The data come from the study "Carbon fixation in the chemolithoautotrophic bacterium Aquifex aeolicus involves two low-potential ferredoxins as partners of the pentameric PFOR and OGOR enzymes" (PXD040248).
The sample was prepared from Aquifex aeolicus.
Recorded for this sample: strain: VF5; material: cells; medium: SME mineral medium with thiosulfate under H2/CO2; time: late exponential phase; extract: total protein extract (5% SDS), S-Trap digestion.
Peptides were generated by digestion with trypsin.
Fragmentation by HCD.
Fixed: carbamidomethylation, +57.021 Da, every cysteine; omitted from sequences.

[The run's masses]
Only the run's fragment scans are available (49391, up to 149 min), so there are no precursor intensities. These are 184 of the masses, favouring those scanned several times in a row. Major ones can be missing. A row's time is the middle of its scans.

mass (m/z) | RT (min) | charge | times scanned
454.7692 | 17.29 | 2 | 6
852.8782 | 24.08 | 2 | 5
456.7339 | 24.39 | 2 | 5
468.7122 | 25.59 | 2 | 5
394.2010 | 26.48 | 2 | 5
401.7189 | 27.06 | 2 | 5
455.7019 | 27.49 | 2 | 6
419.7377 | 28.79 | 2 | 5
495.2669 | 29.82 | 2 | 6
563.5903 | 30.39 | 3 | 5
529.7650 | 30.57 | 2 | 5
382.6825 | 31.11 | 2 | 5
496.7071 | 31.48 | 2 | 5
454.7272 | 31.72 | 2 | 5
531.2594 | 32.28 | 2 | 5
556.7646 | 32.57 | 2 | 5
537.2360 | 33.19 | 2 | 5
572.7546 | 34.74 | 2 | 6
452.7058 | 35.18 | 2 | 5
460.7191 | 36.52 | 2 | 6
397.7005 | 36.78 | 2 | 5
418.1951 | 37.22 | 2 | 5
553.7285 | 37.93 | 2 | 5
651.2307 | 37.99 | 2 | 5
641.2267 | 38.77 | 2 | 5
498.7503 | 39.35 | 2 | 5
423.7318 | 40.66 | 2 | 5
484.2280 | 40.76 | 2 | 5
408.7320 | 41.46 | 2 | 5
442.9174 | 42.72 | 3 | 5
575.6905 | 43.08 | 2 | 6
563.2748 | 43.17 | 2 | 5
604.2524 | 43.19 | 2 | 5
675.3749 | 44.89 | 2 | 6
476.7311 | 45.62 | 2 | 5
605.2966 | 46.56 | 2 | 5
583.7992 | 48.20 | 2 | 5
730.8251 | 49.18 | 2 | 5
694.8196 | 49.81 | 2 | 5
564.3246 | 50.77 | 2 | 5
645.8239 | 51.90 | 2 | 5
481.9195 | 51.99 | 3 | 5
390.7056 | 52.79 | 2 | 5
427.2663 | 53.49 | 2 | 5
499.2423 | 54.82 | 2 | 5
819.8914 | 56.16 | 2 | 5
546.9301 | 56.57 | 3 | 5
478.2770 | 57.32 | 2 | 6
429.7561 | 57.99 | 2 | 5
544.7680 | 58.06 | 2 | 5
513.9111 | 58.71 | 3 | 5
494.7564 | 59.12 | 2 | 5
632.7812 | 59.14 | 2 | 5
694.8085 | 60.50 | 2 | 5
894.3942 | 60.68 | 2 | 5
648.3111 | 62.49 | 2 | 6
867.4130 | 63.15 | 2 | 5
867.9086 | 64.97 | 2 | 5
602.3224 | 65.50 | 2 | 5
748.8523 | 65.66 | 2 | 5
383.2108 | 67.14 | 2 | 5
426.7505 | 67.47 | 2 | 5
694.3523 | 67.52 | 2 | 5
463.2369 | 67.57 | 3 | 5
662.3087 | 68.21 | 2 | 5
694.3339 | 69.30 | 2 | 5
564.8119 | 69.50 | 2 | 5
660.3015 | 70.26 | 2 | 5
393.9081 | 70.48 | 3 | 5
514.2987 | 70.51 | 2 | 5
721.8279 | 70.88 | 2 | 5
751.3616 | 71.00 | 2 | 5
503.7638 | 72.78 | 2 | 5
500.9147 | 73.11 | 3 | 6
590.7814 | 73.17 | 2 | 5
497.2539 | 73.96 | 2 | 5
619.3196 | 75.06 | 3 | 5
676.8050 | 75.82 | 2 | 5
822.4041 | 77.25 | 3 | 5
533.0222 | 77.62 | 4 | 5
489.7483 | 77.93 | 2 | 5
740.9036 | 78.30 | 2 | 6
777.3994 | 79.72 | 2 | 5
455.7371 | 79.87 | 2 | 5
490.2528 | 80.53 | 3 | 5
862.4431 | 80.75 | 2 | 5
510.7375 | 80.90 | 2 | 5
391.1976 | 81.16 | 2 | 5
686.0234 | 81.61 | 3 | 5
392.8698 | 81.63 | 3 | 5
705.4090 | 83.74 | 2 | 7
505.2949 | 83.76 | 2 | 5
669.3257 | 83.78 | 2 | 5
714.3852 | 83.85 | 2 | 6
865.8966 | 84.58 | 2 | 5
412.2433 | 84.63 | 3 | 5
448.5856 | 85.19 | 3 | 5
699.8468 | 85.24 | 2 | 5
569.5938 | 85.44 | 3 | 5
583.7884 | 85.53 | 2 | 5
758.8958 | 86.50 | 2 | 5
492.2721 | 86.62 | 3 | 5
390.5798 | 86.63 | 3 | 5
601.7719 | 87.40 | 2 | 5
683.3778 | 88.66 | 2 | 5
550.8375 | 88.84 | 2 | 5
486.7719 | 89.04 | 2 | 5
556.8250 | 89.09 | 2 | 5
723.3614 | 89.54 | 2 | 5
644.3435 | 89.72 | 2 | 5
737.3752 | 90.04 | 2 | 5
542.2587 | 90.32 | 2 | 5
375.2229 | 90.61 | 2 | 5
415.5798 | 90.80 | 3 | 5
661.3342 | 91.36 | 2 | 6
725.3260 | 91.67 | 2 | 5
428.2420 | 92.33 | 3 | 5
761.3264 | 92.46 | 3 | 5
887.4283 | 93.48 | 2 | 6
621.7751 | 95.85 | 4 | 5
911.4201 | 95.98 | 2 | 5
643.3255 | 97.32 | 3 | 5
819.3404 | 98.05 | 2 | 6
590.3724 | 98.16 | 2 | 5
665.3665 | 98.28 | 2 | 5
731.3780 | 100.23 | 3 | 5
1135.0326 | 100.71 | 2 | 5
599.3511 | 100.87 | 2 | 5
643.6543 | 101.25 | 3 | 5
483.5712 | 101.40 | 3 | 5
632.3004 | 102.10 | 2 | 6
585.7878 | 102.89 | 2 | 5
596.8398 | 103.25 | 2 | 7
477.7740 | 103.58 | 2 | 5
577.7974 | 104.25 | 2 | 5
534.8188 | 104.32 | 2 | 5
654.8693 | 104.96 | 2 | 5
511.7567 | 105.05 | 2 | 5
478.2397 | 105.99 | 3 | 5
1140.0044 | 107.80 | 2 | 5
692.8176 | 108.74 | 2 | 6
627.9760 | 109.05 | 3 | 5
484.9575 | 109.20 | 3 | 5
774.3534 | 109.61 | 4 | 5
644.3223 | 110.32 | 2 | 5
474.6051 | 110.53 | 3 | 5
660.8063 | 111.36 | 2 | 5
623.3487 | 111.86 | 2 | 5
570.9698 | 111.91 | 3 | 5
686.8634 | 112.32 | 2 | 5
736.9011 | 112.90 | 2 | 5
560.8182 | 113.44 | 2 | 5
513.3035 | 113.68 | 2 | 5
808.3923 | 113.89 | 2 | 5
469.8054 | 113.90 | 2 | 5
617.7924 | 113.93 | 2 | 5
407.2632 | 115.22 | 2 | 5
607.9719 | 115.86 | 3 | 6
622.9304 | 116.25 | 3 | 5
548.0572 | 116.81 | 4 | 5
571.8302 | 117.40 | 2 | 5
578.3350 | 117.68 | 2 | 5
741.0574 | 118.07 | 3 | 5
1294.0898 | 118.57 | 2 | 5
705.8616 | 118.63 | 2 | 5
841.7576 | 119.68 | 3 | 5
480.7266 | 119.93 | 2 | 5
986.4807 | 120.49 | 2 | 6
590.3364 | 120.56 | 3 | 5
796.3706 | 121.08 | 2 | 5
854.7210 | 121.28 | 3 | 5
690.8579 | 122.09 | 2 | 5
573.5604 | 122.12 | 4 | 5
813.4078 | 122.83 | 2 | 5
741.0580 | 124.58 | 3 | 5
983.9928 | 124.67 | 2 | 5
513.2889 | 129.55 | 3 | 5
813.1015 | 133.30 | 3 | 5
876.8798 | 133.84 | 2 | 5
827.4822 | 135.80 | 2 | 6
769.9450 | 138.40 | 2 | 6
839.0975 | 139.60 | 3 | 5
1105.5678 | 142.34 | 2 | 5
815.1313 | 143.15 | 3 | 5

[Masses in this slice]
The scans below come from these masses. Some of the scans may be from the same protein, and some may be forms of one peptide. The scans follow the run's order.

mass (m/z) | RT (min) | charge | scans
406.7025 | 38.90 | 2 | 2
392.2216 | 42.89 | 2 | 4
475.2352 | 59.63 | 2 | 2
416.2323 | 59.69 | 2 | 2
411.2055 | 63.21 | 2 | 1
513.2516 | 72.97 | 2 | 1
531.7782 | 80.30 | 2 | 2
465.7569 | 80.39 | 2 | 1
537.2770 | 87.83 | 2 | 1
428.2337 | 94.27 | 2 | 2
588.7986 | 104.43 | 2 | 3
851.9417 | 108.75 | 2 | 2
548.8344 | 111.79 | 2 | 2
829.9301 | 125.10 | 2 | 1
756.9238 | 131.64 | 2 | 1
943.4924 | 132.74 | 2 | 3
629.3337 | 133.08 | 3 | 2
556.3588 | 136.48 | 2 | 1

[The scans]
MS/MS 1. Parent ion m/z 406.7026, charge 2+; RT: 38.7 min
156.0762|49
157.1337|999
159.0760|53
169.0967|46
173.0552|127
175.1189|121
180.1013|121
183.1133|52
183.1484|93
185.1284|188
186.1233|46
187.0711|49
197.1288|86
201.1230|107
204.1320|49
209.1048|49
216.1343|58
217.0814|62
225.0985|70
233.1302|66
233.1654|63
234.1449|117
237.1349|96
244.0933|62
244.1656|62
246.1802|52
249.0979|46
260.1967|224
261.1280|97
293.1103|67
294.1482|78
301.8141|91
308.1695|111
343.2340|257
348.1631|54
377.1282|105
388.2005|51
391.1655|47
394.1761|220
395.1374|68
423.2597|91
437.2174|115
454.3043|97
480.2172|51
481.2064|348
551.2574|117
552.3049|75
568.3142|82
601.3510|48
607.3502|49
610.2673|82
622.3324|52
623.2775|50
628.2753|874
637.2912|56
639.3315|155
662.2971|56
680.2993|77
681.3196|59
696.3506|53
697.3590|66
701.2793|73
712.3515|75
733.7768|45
Peptide: AIFSCSK
Estimated probability: 95%
Peaks accounted for: y2 = 234.1449, y3 = 394.1761, y4 = 481.2064, y5 = 628.2753, b2 = 185.1284, y2-H2O = 216.1343, y5-H2O = 610.2673, a2 = 157.1337, int(FSC-H2O) = 377.1282, int(FSC) = 395.1374

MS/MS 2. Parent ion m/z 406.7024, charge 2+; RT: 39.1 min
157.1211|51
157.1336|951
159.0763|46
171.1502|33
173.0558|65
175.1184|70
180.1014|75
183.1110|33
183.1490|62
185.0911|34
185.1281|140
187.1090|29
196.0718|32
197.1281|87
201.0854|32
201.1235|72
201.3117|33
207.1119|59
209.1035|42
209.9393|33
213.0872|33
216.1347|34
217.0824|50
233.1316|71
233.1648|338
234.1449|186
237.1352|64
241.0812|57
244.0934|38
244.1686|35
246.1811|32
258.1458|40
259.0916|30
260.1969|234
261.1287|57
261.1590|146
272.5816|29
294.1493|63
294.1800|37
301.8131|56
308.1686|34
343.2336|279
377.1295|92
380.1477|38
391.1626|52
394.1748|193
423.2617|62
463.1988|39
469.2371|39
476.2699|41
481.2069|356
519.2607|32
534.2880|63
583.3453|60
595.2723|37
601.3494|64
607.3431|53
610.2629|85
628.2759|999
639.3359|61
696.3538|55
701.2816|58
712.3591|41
Same precursor as scan 1 and at about the same time. Shared peaks include that scan's b2, y2, y3, y4 and y5.
Peptide: AIFSCSK
Estimated probability: 95%
Peaks accounted for: y2 = 234.1449, y3 = 394.1748, y4 = 481.2069, y5 = 628.2759, b2 = 185.1281, y2-H2O = 216.1347, y4-H2O = 463.1988, y5-H2O = 610.2629, a2 = 157.1336, int(IF-CO) = 233.1648, int(IF) = 261.1590

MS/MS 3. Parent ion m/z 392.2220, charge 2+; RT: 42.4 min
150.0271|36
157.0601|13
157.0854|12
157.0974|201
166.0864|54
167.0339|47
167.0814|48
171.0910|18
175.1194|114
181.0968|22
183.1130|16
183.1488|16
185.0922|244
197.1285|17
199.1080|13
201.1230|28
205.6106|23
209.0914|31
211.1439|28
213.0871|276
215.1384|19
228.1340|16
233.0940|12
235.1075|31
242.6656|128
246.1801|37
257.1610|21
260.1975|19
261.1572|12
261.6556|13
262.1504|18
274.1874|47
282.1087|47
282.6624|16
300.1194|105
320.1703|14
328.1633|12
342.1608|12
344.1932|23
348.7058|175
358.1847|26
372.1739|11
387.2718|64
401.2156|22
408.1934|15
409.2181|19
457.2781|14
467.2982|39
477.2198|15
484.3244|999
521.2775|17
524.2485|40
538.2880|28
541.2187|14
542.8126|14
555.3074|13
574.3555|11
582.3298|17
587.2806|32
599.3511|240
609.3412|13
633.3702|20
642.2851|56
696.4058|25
Peptide: SPDPLVR
Estimated probability: 99%
Peaks accounted for: y1 = 175.1194, y2 = 274.1874, y3 = 387.2718, y4 = 484.3244, y4²⁺ = 242.6656, y5 = 599.3511, y6 = 696.4058, y6²⁺ = 348.7058, b2 = 185.0922, b3 = 300.1194, y2-NH3 = 257.1610, y4-NH3 = 467.2982, y5-NH3 = 582.3298, b2-H2O = 167.0814, b3-H2O = 282.1087, a2 = 157.0974, int(PL-CO) = 183.1488, int(PL) = 211.1439, int(PD) = 213.0871

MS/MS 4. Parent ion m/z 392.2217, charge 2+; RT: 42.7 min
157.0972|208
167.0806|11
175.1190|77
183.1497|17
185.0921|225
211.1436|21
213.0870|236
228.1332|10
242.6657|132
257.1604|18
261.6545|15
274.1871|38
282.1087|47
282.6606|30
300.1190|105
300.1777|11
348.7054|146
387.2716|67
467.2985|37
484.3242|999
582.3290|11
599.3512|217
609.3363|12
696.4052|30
The same precursor as scan 3 and at about the same time. The peaks in common include scan 3's y1, y2, y3, y4, y4²⁺, y5, y6 and y6²⁺.
Peptide: SPDPLVR
Estimated probability: 99%
Peaks accounted for: y1 = 175.1190, y2 = 274.1871, y3 = 387.2716, y4 = 484.3242, y4²⁺ = 242.6657, y5 = 599.3512, y5²⁺ = 300.1777, y6 = 696.4052, y6²⁺ = 348.7054, b2 = 185.0921, b3 = 300.1190, y2-NH3 = 257.1604, y4-NH3 = 467.2985, y5-NH3 = 582.3290, b2-H2O = 167.0806, b3-H2O = 282.1087, a2 = 157.0972, int(PL-CO) = 183.1497, int(PL) = 211.1436, int(PD) = 213.0870

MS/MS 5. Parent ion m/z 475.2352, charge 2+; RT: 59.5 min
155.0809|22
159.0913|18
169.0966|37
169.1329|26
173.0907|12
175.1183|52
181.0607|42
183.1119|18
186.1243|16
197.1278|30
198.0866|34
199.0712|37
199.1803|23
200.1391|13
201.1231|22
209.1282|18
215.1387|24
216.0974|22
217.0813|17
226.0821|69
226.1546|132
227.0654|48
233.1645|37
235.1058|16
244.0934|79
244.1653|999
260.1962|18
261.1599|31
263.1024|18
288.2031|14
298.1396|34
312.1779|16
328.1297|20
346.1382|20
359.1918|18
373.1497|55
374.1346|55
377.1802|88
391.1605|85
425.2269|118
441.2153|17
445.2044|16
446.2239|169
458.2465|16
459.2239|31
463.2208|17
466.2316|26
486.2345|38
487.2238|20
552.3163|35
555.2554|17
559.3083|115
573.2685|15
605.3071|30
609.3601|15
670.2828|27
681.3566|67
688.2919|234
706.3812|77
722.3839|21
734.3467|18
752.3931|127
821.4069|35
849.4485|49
Peptide: QDFLSDPK
Estimated probability: 99%
Peaks accounted for: y2 = 244.1653, y3 = 359.1918, y4 = 446.2239, y5 = 559.3083, y6 = 706.3812, y7 = 821.4069, b2 = 244.0934, b3 = 391.1605, y2-H2O = 226.1546, b2-H2O = 226.0821, b2-NH3 = 227.0654, b3-H2O = 373.1497, b3-NH3 = 374.1346, b4-H2O = 486.2345, b5-H2O = 573.2685, b6-H2O = 688.2919, a2 = 216.0974, p-H2O²⁺ = 466.2316, int(LS-H2O) = 183.1119, int(LS) = 201.1231, int(FL-CO) = 233.1645, int(DF-CO) = 235.1058, int(FL) = 261.1599, int(DF) = 263.1024, int(DFLS) = 463.2208

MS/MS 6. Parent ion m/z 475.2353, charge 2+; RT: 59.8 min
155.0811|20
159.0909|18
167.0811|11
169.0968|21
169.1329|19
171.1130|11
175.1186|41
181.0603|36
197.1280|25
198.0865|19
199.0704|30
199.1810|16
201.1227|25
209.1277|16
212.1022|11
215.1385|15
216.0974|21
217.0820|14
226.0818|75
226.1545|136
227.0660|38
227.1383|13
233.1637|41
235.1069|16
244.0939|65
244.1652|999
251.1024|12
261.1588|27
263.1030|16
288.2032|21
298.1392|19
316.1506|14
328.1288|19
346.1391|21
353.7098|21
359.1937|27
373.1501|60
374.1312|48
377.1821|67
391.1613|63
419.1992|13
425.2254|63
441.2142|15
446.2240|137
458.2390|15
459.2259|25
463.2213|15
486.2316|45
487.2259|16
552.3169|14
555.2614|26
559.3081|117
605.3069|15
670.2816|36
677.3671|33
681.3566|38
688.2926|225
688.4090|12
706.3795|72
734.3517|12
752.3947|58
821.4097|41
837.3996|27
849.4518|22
Same precursor as scan 5 and at about the same time. The peaks in common include that scan's b2, b3, y2, y3, y4, y5, y6 and y7.
Peptide: QDFLSDPK
Estimated probability: 99%
Peaks accounted for: y2 = 244.1652, y3 = 359.1937, y4 = 446.2240, y5 = 559.3081, y6 = 706.3795, y7 = 821.4097, b2 = 244.0939, b3 = 391.1613, y2-H2O = 226.1545, y2-NH3 = 227.1383, b2-H2O = 226.0818, b2-NH3 = 227.0660, b3-H2O = 373.1501, b3-NH3 = 374.1312, b4-H2O = 486.2316, b4-NH3 = 487.2259, b6-H2O = 688.2926, a2 = 216.0974, int(LS) = 201.1227, int(FL-CO) = 233.1637, int(DF-CO) = 235.1069, int(FL) = 261.1588, int(DF) = 263.1030, int(LSD-H2O) = 298.1392, int(LSD) = 316.1506, int(DFLS) = 463.2213

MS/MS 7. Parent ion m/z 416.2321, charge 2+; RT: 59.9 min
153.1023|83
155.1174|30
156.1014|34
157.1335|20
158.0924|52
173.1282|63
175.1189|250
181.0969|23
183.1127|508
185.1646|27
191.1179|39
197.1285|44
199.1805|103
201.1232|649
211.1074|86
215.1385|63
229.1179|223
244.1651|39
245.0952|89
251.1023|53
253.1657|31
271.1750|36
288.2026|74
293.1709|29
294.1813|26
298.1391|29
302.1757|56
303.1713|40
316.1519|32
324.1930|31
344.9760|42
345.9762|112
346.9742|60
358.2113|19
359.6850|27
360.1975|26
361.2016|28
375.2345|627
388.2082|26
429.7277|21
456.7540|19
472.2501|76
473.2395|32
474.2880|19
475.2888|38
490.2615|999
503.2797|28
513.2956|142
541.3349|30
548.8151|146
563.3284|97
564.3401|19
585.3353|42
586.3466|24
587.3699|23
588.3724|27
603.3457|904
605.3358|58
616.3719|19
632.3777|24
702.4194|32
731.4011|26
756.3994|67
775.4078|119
Peptide: EVLDSIR
Estimated probability: 99%
Peaks accounted for: y1 = 175.1189, y2 = 288.2026, y3 = 375.2345, y4 = 490.2615, y5 = 603.3457, y5²⁺ = 302.1757, y6 = 702.4194, b2 = 229.1179, y1-NH3 = 158.0924, y2-NH3 = 271.1750, y3-NH3 = 358.2113, y4-H2O = 472.2501, y4-NH3 = 473.2395, y5-H2O = 585.3353, y5-H2O²⁺ = 293.1709, b2-H2O = 211.1074, b3-H2O = 324.1930, a2 = 201.1232, int(LDS-H2O) = 298.1391, int(LDS) = 316.1519

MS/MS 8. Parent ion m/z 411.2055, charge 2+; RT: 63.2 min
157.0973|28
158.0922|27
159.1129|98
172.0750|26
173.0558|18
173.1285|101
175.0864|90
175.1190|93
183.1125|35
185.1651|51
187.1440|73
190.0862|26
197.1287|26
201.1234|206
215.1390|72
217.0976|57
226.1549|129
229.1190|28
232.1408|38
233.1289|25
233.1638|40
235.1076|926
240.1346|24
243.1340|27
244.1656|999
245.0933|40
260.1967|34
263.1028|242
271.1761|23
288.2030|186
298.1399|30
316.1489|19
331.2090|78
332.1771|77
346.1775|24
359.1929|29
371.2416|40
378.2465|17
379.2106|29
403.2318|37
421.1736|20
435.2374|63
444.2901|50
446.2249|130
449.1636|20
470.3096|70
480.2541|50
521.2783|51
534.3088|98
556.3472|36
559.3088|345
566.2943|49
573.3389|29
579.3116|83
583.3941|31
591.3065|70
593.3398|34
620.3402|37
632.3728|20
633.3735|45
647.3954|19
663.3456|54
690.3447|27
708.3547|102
Compared with scan 5, the neutral mass is about 128.06 Da lighter. The peaks in common include scan 5's y2, y3, y4 and y5. Moved by the same mass: that scan's b3 to 263.1028 (b2 here).
Peptide: DFLSDPK
Estimated probability: 95%
Peaks accounted for: y2 = 244.1656, y3 = 359.1929, y4 = 446.2249, y5 = 559.3088, b2 = 263.1028, y2-H2O = 226.1549, b2-H2O = 245.0933, a2 = 235.1076, int(LS-CO) = 173.1285, int(LS-H2O) = 183.1125, int(LS) = 201.1234, int(LSD-H2O) = 298.1399, int(LSD) = 316.1489

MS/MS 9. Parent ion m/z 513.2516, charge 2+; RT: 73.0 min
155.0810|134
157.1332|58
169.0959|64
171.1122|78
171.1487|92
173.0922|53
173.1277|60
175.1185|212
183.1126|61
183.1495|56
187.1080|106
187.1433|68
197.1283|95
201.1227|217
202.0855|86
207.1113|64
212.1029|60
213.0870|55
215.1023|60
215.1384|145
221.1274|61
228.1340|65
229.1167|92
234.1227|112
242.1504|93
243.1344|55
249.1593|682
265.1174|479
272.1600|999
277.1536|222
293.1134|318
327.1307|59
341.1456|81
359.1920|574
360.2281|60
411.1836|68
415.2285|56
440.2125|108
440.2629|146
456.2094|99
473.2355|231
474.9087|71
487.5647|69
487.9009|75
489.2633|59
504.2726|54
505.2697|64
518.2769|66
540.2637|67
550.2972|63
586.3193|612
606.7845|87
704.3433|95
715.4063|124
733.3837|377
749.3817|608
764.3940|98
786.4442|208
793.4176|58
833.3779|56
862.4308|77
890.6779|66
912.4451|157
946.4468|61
Peptide: YEFPENVK
Estimated probability: 90%
Peaks accounted for: y3 = 360.2281, y4 = 489.2633, y5 = 586.3193, y6 = 733.3837, y7 = 862.4308, b2 = 293.1134, a2 = 265.1174, int(PEN) = 341.1456, int(PENV) = 440.2125
Probably co-isolated: LYYINPDK (2+, m/z 513.27): b2 = 277.1536, y3 = 359.1920, y4 = 473.2355, y6 = 749.3817, b6 = 764.3940, y7 = 912.4451

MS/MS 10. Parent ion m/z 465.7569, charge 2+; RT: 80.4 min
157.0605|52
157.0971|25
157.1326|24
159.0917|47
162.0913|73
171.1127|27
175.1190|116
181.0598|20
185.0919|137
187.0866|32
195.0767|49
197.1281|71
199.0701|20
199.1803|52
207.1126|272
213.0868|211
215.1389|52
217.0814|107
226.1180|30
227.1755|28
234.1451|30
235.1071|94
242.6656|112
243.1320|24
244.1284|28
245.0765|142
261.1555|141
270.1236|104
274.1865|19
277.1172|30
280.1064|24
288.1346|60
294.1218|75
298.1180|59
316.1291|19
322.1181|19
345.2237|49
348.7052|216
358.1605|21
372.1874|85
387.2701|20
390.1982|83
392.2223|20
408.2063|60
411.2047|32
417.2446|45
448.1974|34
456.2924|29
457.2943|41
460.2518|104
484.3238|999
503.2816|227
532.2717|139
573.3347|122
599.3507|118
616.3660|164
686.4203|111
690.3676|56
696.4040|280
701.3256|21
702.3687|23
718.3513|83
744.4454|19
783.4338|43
Relative to scan 3, the neutral mass is about 147.07 Da heavier. The peaks in common include that scan's y1, y2, y3, y4, y4²⁺, y5, y6 and y6²⁺.
Peptide: FSPDPLVR
Estimated probability: 99%
Peaks accounted for: y1 = 175.1190, y2 = 274.1865, y3 = 387.2701, y4 = 484.3238, y4²⁺ = 242.6656, y5 = 599.3507, y6 = 696.4040, y6²⁺ = 348.7052, y7 = 783.4338, y7²⁺ = 392.2223, b2 = 235.1071, a2 = 207.1126, int(SP-CO) = 157.0971, int(SP) = 185.0919, int(PD) = 213.0868

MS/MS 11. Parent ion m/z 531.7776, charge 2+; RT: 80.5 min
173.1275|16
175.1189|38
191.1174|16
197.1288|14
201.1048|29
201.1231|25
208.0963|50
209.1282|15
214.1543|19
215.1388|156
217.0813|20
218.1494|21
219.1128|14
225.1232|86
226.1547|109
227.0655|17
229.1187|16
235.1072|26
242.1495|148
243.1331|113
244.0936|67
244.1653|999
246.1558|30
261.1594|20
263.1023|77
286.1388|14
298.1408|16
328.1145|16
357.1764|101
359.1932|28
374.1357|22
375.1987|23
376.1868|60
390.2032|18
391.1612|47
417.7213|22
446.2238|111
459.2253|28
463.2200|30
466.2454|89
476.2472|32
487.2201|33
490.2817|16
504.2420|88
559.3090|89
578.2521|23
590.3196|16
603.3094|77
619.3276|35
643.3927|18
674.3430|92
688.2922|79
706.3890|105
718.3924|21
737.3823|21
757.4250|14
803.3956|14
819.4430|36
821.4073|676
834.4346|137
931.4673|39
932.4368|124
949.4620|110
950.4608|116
Compared with scan 6, the neutral mass is about 113.08 Da heavier. Shared peaks include that scan's y2, y3, y4, y5 and y7. Shifted by that mass: scan 6's b2 to 357.1764 (b3 here), b3 to 504.2420 (b4 here).
Peptide: IQDFLSDPK
Estimated probability: 99%
Peaks accounted for: y2 = 244.1653, y3 = 359.1932, y4 = 446.2238, y5 = 559.3090, y7 = 821.4073, y8 = 949.4620, b2 = 242.1495, b3 = 357.1764, b4 = 504.2420, y2-H2O = 226.1547, y7-H2O = 803.3956, y8-NH3 = 932.4368, b2-NH3 = 225.1232, b4-NH3 = 487.2201, a2 = 214.1543, a4 = 476.2472, int(LS-CO) = 173.1275, int(LS) = 201.1231, int(DF-CO) = 235.1072, int(QD) = 244.0936, int(FL) = 261.1594, int(DF) = 263.1023, int(DFL) = 376.1868, int(QDF) = 391.1612, int(DFLS) = 463.2200, y8 13C = 950.4608

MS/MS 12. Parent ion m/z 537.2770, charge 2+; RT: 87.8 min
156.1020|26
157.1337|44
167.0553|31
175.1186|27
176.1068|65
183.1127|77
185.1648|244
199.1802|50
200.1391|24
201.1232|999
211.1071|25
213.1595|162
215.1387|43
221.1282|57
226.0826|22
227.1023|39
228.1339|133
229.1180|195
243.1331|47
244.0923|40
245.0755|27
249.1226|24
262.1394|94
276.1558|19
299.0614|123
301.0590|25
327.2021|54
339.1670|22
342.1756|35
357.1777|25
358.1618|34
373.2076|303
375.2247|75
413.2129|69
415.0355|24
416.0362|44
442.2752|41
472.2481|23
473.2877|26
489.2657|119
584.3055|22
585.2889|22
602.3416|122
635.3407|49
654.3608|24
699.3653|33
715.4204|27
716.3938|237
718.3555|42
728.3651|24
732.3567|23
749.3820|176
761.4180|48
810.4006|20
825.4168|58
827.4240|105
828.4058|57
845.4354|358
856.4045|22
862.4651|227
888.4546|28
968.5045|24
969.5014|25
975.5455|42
Peptide: DLENLNLDK
Estimated probability: 99%
Peaks accounted for: y2 = 262.1394, y3 = 375.2247, y4 = 489.2657, y6 = 716.3938, y7 = 845.4354, b2 = 229.1180, b3 = 358.1618, b5 = 585.2889, y6-NH3 = 699.3653, y7-H2O = 827.4240, y7-NH3 = 828.4058, b2-H2O = 211.1071, a2 = 201.1232, int(NL-CO) = 200.1391, int(LE-CO) = 215.1387, int(EN-H2O) = 226.0826, int(NL) = 228.1339, int(LE) = 243.1331, int(EN) = 244.0923, int(LEN-H2O) = 339.1670, int(NLN) = 342.1756, int(LEN) = 357.1777
Probably co-isolated: VLINVYPEK (2+, m/z 537.81): b2 = 213.1595, y2 = 276.1558, y3 = 373.2076, y5 = 635.3407, y6 = 749.3820, y7 = 862.4651, y8 = 975.5455

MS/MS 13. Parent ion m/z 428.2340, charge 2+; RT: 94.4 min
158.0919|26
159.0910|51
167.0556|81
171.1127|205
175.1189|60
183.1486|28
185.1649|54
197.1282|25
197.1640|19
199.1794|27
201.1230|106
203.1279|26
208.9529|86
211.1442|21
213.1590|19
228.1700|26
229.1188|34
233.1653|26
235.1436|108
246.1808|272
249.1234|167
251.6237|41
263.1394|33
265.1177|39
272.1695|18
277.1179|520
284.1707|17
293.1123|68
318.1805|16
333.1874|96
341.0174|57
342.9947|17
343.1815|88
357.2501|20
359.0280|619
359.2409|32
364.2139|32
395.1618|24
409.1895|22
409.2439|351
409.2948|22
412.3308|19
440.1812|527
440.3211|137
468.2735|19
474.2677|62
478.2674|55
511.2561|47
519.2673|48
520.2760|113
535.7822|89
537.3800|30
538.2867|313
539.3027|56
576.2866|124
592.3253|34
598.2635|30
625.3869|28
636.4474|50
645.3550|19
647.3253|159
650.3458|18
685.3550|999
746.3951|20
Peptide: GLFEYVK
Estimated probability: 90%
Peaks accounted for: y2 = 246.1808, y3 = 409.2439, y4 = 538.2867, y5 = 685.3550, y5²⁺ = 343.1815, b2 = 171.1127, b3 = 318.1805, y2-H2O = 228.1700, y4-H2O = 520.2760, int(FEY) = 440.1812

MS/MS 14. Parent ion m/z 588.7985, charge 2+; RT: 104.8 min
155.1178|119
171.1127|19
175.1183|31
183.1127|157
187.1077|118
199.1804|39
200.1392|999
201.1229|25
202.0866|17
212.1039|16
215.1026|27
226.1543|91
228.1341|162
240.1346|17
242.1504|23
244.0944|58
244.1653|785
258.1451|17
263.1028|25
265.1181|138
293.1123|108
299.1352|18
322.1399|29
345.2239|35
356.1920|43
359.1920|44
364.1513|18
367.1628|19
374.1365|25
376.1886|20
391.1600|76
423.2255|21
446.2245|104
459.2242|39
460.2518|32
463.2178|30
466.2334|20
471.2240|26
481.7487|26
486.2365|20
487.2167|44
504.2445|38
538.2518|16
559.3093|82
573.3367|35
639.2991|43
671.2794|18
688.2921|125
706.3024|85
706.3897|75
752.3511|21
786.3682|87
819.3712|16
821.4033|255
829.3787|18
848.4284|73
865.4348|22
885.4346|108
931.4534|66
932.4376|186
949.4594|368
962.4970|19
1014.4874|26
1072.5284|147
Compared with scan 11, the neutral mass is about 114.04 Da heavier. Recurring here: that scan's y2, y3, y4, y5, y7 and y8. Moved by the same mass: scan 11's b2 to 356.1920 (b3 here), b3 to 471.2240 (b4 here).
Peptide: NIQDFLSDPK
Estimated probability: 99%
Peaks accounted for: y2 = 244.1653, y3 = 359.1920, y4 = 446.2245, y5 = 559.3093, y7 = 821.4033, y8 = 949.4594, b2 = 228.1341, b3 = 356.1920, b4 = 471.2240, y2-H2O = 226.1543, y8-H2O = 931.4534, y8-NH3 = 932.4376, y8-H2O²⁺ = 466.2334, a2 = 200.1392, int(LS-H2O) = 183.1127, int(LS) = 201.1229, int(IQ) = 242.1504, int(QD) = 244.0944, int(DF) = 263.1028, int(DFL) = 376.1886, int(QDF) = 391.1600, int(DFLS) = 463.2178, int(IQDF) = 504.2445

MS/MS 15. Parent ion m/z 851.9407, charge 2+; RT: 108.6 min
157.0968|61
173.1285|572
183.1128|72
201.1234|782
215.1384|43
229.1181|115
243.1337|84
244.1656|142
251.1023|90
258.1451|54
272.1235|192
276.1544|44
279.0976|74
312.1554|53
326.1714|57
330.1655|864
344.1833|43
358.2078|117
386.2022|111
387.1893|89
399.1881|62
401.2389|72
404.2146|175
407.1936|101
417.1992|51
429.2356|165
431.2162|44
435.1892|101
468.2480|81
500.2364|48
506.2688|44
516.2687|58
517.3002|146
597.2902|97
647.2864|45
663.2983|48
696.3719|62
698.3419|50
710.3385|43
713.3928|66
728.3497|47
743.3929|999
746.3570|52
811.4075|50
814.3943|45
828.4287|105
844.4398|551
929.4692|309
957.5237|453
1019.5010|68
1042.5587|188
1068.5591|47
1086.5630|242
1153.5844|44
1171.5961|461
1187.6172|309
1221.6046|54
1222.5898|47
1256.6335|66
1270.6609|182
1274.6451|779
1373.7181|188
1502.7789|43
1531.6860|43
Peptide: SLEVSTELTPEIQEK
Estimated probability: 99%
Peaks accounted for: y2 = 276.1544, y3 = 404.2146, y4 = 517.3002, y6 = 743.3929, y7 = 844.4398, y8 = 957.5237, y9 = 1086.5630, y10 = 1187.6172, y11 = 1274.6451, y12 = 1373.7181, b2 = 201.1234, b3 = 330.1655, b4 = 429.2356, b5 = 516.2687, b7 = 746.3570, y2-H2O = 258.1451, y3-H2O = 386.2022, y3-NH3 = 387.1893, y9-H2O = 1068.5591, y11-H2O = 1256.6335, b2-H2O = 183.1128, b3-H2O = 312.1554, b7-H2O = 728.3497, a2 = 173.1285, a4 = 401.2389, int(LT) = 215.1384, int(EV) = 229.1181, int(LE) = 243.1337, int(TEL-H2O) = 326.1714, int(TEL) = 344.1833, int(EVST) = 417.1992, int(STEL) = 431.2162, int(PEIQ) = 468.2480, int(EIQE) = 500.2364, int(PEIQE) = 597.2902
Probably co-isolated: GVDYVEITDQNLNPK (2+, m/z 852.92): b2 = 157.0968, y2 = 244.1656, b3 = 272.1235, y3 = 358.2078, b4 = 435.1892, b6 = 663.2983, y6 = 713.3928, y8 = 929.4692, y9 = 1042.5587, y10 = 1171.5961, y11 = 1270.6609

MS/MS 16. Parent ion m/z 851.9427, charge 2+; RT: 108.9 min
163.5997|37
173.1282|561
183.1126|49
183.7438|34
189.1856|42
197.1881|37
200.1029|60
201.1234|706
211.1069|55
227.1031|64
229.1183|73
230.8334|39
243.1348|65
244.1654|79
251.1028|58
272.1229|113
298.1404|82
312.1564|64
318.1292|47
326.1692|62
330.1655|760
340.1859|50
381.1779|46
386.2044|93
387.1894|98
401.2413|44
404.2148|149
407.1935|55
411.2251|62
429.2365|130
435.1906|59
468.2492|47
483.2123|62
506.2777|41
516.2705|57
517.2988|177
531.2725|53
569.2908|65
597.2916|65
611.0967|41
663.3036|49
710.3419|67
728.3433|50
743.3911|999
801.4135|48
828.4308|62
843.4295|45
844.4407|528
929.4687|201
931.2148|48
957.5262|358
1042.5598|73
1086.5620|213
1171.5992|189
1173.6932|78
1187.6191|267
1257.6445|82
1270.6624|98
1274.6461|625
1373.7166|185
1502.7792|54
The same precursor as scan 15 and at about the same time. Recurring here: that scan's y4, y6, y7, y8, y9, y10, y11 and y12.
Peptide: SLEVSTELTPEIQEK
Estimated probability: 99%
Peaks accounted for: y3 = 404.2148, y4 = 517.2988, y6 = 743.3911, y7 = 844.4407, y8 = 957.5262, y9 = 1086.5620, y10 = 1187.6191, y11 = 1274.6461, y12 = 1373.7166, b2 = 201.1234, b3 = 330.1655, b4 = 429.2365, b5 = 516.2705, y3-H2O = 386.2044, y3-NH3 = 387.1894, b2-H2O = 183.1126, b3-H2O = 312.1564, b4-H2O = 411.2251, b7-H2O = 728.3433, a2 = 173.1282, a4 = 401.2413, p-NH3²⁺ = 843.4295, int(EV-H2O) = 211.1069, int(PE) = 227.1031, int(EV) = 229.1183, int(LE) = 243.1348, int(STE) = 318.1292, int(PEI) = 340.1859, int(PEIQ) = 468.2492, int(PEIQE) = 597.2916

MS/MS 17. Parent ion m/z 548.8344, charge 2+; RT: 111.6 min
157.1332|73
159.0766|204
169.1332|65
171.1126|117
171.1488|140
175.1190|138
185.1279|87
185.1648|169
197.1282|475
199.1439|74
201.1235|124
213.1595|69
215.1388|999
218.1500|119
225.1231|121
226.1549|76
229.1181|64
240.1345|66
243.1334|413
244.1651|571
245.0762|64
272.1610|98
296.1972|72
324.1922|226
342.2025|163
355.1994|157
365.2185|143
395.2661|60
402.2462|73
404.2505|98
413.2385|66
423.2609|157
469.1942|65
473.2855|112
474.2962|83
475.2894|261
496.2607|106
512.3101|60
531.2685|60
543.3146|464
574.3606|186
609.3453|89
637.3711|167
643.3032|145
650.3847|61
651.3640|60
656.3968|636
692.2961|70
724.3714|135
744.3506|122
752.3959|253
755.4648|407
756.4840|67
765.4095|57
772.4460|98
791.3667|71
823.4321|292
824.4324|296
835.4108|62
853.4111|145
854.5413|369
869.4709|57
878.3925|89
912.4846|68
Peptide: EIVVLGLEPK
Estimated probability: 99%
Peaks accounted for: y2 = 244.1651, y5 = 543.3146, y5²⁺ = 272.1610, y6 = 656.3968, y7 = 755.4648, y8 = 854.5413, b2 = 243.1334, b3 = 342.2025, y2-H2O = 226.1549, y3-H2O = 355.1994, b2-H2O = 225.1231, b3-H2O = 324.1922, b4-H2O = 423.2609, a2 = 215.1388, int(LG) = 171.1126, int(VV-CO) = 171.1488, int(IV-CO) = 185.1648, int(VV) = 199.1439, int(IV) = 213.1595, int(LGLE) = 413.2385

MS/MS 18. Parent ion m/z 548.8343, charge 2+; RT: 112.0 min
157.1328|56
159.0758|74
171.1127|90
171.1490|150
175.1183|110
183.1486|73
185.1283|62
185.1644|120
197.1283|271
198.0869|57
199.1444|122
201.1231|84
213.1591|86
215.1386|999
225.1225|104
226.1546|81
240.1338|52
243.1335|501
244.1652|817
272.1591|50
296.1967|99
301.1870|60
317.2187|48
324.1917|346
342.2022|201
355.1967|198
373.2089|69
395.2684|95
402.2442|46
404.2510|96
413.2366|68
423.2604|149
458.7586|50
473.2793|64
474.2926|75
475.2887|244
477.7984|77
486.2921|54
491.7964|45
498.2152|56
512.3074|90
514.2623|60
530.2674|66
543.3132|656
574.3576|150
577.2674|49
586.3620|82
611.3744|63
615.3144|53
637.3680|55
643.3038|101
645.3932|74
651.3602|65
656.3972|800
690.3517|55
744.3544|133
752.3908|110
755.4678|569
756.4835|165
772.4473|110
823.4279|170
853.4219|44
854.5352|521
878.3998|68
Same precursor as scan 17 and at about the same time. Shared peaks include scan 17's b2, b3, y2, y5, y5²⁺, y6, y7 and y8.
Peptide: EIVVLGLEPK
Estimated probability: 99%
Peaks accounted for: y2 = 244.1652, y3 = 373.2089, y4 = 486.2921, y5 = 543.3132, y5²⁺ = 272.1591, y6 = 656.3972, y7 = 755.4678, y8 = 854.5352, b2 = 243.1335, b3 = 342.2022, b6 = 611.3744, y2-H2O = 226.1546, y3-H2O = 355.1967, b2-H2O = 225.1225, b3-H2O = 324.1917, b4-H2O = 423.2604, a2 = 215.1386, int(LG) = 171.1127, int(VV-CO) = 171.1490, int(IV-CO) = 185.1644, int(VV) = 199.1444, int(IV) = 213.1591, int(LGLE) = 413.2366

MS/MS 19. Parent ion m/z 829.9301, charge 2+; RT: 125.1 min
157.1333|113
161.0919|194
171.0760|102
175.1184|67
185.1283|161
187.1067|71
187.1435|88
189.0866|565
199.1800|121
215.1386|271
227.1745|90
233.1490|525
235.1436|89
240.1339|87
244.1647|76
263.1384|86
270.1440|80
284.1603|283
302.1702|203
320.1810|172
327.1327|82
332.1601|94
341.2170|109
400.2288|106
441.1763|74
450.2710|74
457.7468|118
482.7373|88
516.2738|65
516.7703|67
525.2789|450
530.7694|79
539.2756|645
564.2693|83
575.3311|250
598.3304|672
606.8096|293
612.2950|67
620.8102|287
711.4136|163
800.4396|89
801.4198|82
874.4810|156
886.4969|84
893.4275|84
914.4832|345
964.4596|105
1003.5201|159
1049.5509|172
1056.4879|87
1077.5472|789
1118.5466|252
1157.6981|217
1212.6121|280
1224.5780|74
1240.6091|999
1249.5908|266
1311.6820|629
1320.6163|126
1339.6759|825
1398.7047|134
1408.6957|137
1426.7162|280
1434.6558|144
Peptide: LASFRPQNYYVSTL
Estimated probability: 99%
Peaks accounted for: y2 = 233.1490, y3 = 320.1810, b2 = 185.1283, b5 = 575.3311, b7 = 800.4396, b8 = 914.4832, b8²⁺ = 457.7468, b9 = 1077.5472, b9²⁺ = 539.2756, b10 = 1240.6091, b10²⁺ = 620.8102, b11 = 1339.6759, b12 = 1426.7162, y2-H2O = 215.1386, y3-H2O = 302.1702, b10-NH3²⁺ = 612.2950, b12-H2O = 1408.6957, a2 = 157.1333, a3 = 244.1647, a9 = 1049.5509, a10 = 1212.6121, a11 = 1311.6820, int(ST-CO) = 161.0919, int(ST-H2O) = 171.0760, int(VS) = 187.1067, int(ST) = 189.0866, int(YV-CO) = 235.1436, int(YV) = 263.1384, int(YY) = 327.1327, int(NYY) = 441.1763

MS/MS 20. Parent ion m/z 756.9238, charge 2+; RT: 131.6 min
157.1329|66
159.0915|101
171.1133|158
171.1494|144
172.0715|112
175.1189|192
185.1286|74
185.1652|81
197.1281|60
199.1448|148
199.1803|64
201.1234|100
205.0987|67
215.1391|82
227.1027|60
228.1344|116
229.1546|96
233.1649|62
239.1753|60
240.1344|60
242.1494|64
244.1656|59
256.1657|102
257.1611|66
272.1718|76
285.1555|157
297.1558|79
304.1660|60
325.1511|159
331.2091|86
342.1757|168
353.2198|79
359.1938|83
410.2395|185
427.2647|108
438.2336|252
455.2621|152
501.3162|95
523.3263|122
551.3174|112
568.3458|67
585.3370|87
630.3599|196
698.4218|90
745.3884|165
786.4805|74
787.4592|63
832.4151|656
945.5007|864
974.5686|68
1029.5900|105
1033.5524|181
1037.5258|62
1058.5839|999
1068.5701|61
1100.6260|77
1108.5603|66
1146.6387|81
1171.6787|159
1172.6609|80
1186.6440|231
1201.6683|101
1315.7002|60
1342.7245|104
Peptide: GIGNILLSDEGLGVR
Estimated probability: 99%
Peaks accounted for: y1 = 175.1189, y3 = 331.2091, y5 = 501.3162, y6 = 630.3599, y7 = 745.3884, y8 = 832.4151, y9 = 945.5007, y10 = 1058.5839, y11 = 1171.6787, y13 = 1342.7245, b2 = 171.1133, b3 = 228.1344, b4 = 342.1757, b5 = 455.2621, b6 = 568.3458, y2-NH3 = 257.1611, y4-NH3 = 427.2647, b4-NH3 = 325.1511, b5-NH3 = 438.2336, b6-NH3 = 551.3174, int(GN) = 172.0715, int(LS) = 201.1234, int(IGN) = 285.1555

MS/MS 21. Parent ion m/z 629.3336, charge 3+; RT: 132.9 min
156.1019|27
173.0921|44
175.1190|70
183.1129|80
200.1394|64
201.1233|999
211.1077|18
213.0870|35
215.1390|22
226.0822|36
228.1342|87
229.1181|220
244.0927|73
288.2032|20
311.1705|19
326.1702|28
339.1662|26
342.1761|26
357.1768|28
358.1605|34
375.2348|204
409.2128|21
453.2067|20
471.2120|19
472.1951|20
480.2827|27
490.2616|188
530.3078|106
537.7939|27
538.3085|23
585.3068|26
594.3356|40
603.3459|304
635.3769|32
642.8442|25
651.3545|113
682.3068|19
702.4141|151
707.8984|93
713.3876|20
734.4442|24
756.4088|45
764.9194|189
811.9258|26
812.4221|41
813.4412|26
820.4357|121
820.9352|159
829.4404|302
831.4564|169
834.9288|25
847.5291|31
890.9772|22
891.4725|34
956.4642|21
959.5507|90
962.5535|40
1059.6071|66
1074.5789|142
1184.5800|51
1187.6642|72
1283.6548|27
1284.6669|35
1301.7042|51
Relative to scan 12, the neutral mass is about 812.44 Da heavier. The peaks in common include that scan's b2 and b3. Moved by the same mass: that scan's y2 to 1074.5789 (y9 here), y3 to 1187.6642 (y10 here), y4 to 1301.7042 (y11 here).
Peptide: DLENLNLDKEVLDSIR
Estimated probability: 99%
Peaks accounted for: y1 = 175.1190, y2 = 288.2032, y3 = 375.2348, y4 = 490.2616, y5 = 603.3459, y6 = 702.4141, y7 = 831.4564, y8 = 959.5507, y8²⁺ = 480.2827, y9 = 1074.5789, y9²⁺ = 537.7939, y10 = 1187.6642, y10²⁺ = 594.3356, y11 = 1301.7042, y11²⁺ = 651.3545, y12²⁺ = 707.8984, y13²⁺ = 764.9194, y14²⁺ = 829.4404, b2 = 229.1181, b3 = 358.1605, b7 = 812.4221, b10 = 1184.5800, b11 = 1283.6548, y7-H2O = 813.4412, y11-NH3²⁺ = 642.8442, y13-NH3²⁺ = 756.4088, y14-H2O²⁺ = 820.4357, y14-NH3²⁺ = 820.9352, b2-H2O = 211.1077, b6-NH3 = 682.3068, a2 = 201.1233, int(NL-CO) = 200.1394, int(EN-H2O) = 226.0822, int(NL) = 228.1342, int(EN) = 244.0927, int(LEN-H2O) = 339.1662, int(NLN) = 342.1761, int(LEN) = 357.1768, b11 13C = 1284.6669

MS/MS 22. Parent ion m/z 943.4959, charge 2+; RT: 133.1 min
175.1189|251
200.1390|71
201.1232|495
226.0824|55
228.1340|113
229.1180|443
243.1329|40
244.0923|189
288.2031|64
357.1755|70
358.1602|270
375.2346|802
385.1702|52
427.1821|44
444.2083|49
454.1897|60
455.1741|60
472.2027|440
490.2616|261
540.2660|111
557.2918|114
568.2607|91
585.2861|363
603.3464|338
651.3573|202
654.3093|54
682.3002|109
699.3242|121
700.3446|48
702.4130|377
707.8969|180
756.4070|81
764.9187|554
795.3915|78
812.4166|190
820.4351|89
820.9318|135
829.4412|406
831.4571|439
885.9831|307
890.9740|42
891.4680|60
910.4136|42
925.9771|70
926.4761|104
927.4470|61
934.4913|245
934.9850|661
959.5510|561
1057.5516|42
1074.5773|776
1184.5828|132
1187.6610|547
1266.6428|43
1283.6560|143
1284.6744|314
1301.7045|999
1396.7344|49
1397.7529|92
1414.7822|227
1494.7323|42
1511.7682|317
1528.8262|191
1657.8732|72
The same neutral mass as scan 21, in a different charge state and at about the same time. Recurring here: scan 21's y8, y9, y10, y11, y11²⁺, y12²⁺, y13²⁺ and y14²⁺.
Peptide: DLENLNLDKEVLDSIR
Estimated probability: 99%
Peaks accounted for: y1 = 175.1189, y2 = 288.2031, y3 = 375.2346, y4 = 490.2616, y5 = 603.3464, y6 = 702.4130, y7 = 831.4571, y8 = 959.5510, y9 = 1074.5773, y10 = 1187.6610, y11 = 1301.7045, y11²⁺ = 651.3573, y12 = 1414.7822, y12²⁺ = 707.8969, y13 = 1528.8262, y13²⁺ = 764.9187, y14 = 1657.8732, y14²⁺ = 829.4412, y15²⁺ = 885.9831, b2 = 229.1180, b3 = 358.1602, b4 = 472.2027, b5 = 585.2861, b6 = 699.3242, b7 = 812.4166, b8 = 927.4470, b10 = 1184.5828, b11 = 1283.6560, b12 = 1396.7344, b13 = 1511.7682, y9-NH3 = 1057.5516, y11-NH3 = 1284.6744, y12-NH3 = 1397.7529, y13-NH3²⁺ = 756.4070, y14-H2O²⁺ = 820.4351, y14-NH3²⁺ = 820.9318, b4-H2O = 454.1897, b4-NH3 = 455.1741, b5-NH3 = 568.2607, b6-NH3 = 682.3002, b7-NH3 = 795.3915, b8-NH3 = 910.4136, b13-NH3 = 1494.7323, a2 = 201.1232, a4 = 444.2083, a5 = 557.2918, p-H2O²⁺ = 934.4913, p-NH3²⁺ = 934.9850, int(NL-CO) = 200.1390, int(EN-H2O) = 226.0824, int(NL) = 228.1340, int(LE) = 243.1329, int(EN) = 244.0923, int(LEN) = 357.1755

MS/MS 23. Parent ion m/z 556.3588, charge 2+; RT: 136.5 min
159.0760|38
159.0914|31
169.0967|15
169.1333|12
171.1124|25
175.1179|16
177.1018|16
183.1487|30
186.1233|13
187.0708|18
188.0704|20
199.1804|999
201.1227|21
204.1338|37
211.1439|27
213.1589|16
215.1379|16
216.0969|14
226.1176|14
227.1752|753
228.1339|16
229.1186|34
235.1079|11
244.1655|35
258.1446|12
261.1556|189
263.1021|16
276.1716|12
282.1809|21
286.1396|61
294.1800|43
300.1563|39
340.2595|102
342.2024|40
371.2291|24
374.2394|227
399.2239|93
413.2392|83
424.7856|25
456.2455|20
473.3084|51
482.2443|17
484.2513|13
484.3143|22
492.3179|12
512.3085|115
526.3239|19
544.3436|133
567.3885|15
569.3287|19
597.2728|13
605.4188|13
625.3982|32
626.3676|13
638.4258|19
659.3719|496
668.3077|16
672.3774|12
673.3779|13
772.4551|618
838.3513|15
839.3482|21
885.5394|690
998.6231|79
Peptide: LLIIDAVLGGK
Estimated probability: 99%
Peaks accounted for: y2 = 204.1338, y3 = 261.1556, y4 = 374.2394, y5 = 473.3084, y6 = 544.3436, y7 = 659.3719, y8 = 772.4551, y9 = 885.5394, y10 = 998.6231, b2 = 227.1752, b3 = 340.2595, y2-H2O = 186.1233, a2 = 199.1804, int(DA-CO) = 159.0760, int(AV) = 171.1124, int(DA) = 187.0708, int(ID-CO) = 201.1227, int(VL) = 213.1589, int(LGG) = 228.1339, int(ID) = 229.1186, int(DAV) = 286.1396, int(IDA) = 300.1563, int(IID) = 342.2024, int(IDAV) = 399.2239, int(IIDA) = 413.2392

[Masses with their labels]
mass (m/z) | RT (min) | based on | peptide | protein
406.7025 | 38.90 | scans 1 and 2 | AIFSCSK | Uncharacterized protein (O66578)
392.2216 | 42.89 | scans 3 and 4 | SPDPLVR | Uncharacterized protein (O66578)
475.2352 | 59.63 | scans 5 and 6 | QDFLSDPK | Uncharacterized protein (O66578)
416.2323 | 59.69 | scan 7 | EVLDSIR | Uncharacterized protein (O66578)
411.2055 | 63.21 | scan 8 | DFLSDPK | Uncharacterized protein (O66578)
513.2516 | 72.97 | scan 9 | YEFPENVK | hupD
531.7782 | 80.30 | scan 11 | IQDFLSDPK | Uncharacterized protein (O66578)
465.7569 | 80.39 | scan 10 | FSPDPLVR | Uncharacterized protein (O66578)
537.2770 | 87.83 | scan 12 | DLENLNLDK | Uncharacterized protein (O66578)
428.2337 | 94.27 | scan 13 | GLFEYVK | Uncharacterized protein (O66578)
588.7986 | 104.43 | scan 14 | NIQDFLSDPK | Uncharacterized protein (O66578)
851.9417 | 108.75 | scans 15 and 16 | SLEVSTELTPEIQEK | hupD
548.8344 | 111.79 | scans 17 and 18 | EIVVLGLEPK | hupD
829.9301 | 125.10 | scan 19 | LASFRPQNYYVSTL | Uncharacterized protein (O66578)
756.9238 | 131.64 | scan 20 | GIGNILLSDEGLGVR | hupD
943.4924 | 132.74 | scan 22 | DLENLNLDKEVLDSIR | Uncharacterized protein (O66578)
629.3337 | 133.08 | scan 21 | DLENLNLDKEVLDSIR | Uncharacterized protein (O66578)
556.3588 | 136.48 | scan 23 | LLIIDAVLGGK | hupD

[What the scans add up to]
- Scans 1, 2, 3, 4, 5, 6, 7, 8, 10, 11, 12, 13, 14, 19, 21 and 22: 12 peptides of Uncharacterized protein (aq_199, O66578). These scans cover residues 11-24, 52-67, 72-81, 90-96, 98-104 and 115-122 of its 407 residues.
- Scans 9, 15, 16, 17, 18, 20 and 23: 5 peptides of HupD hydrogenase related function (hupD, O66898). These scans cover residues 6-20, 29-36, 57-67 and 111-135 of its 162 residues.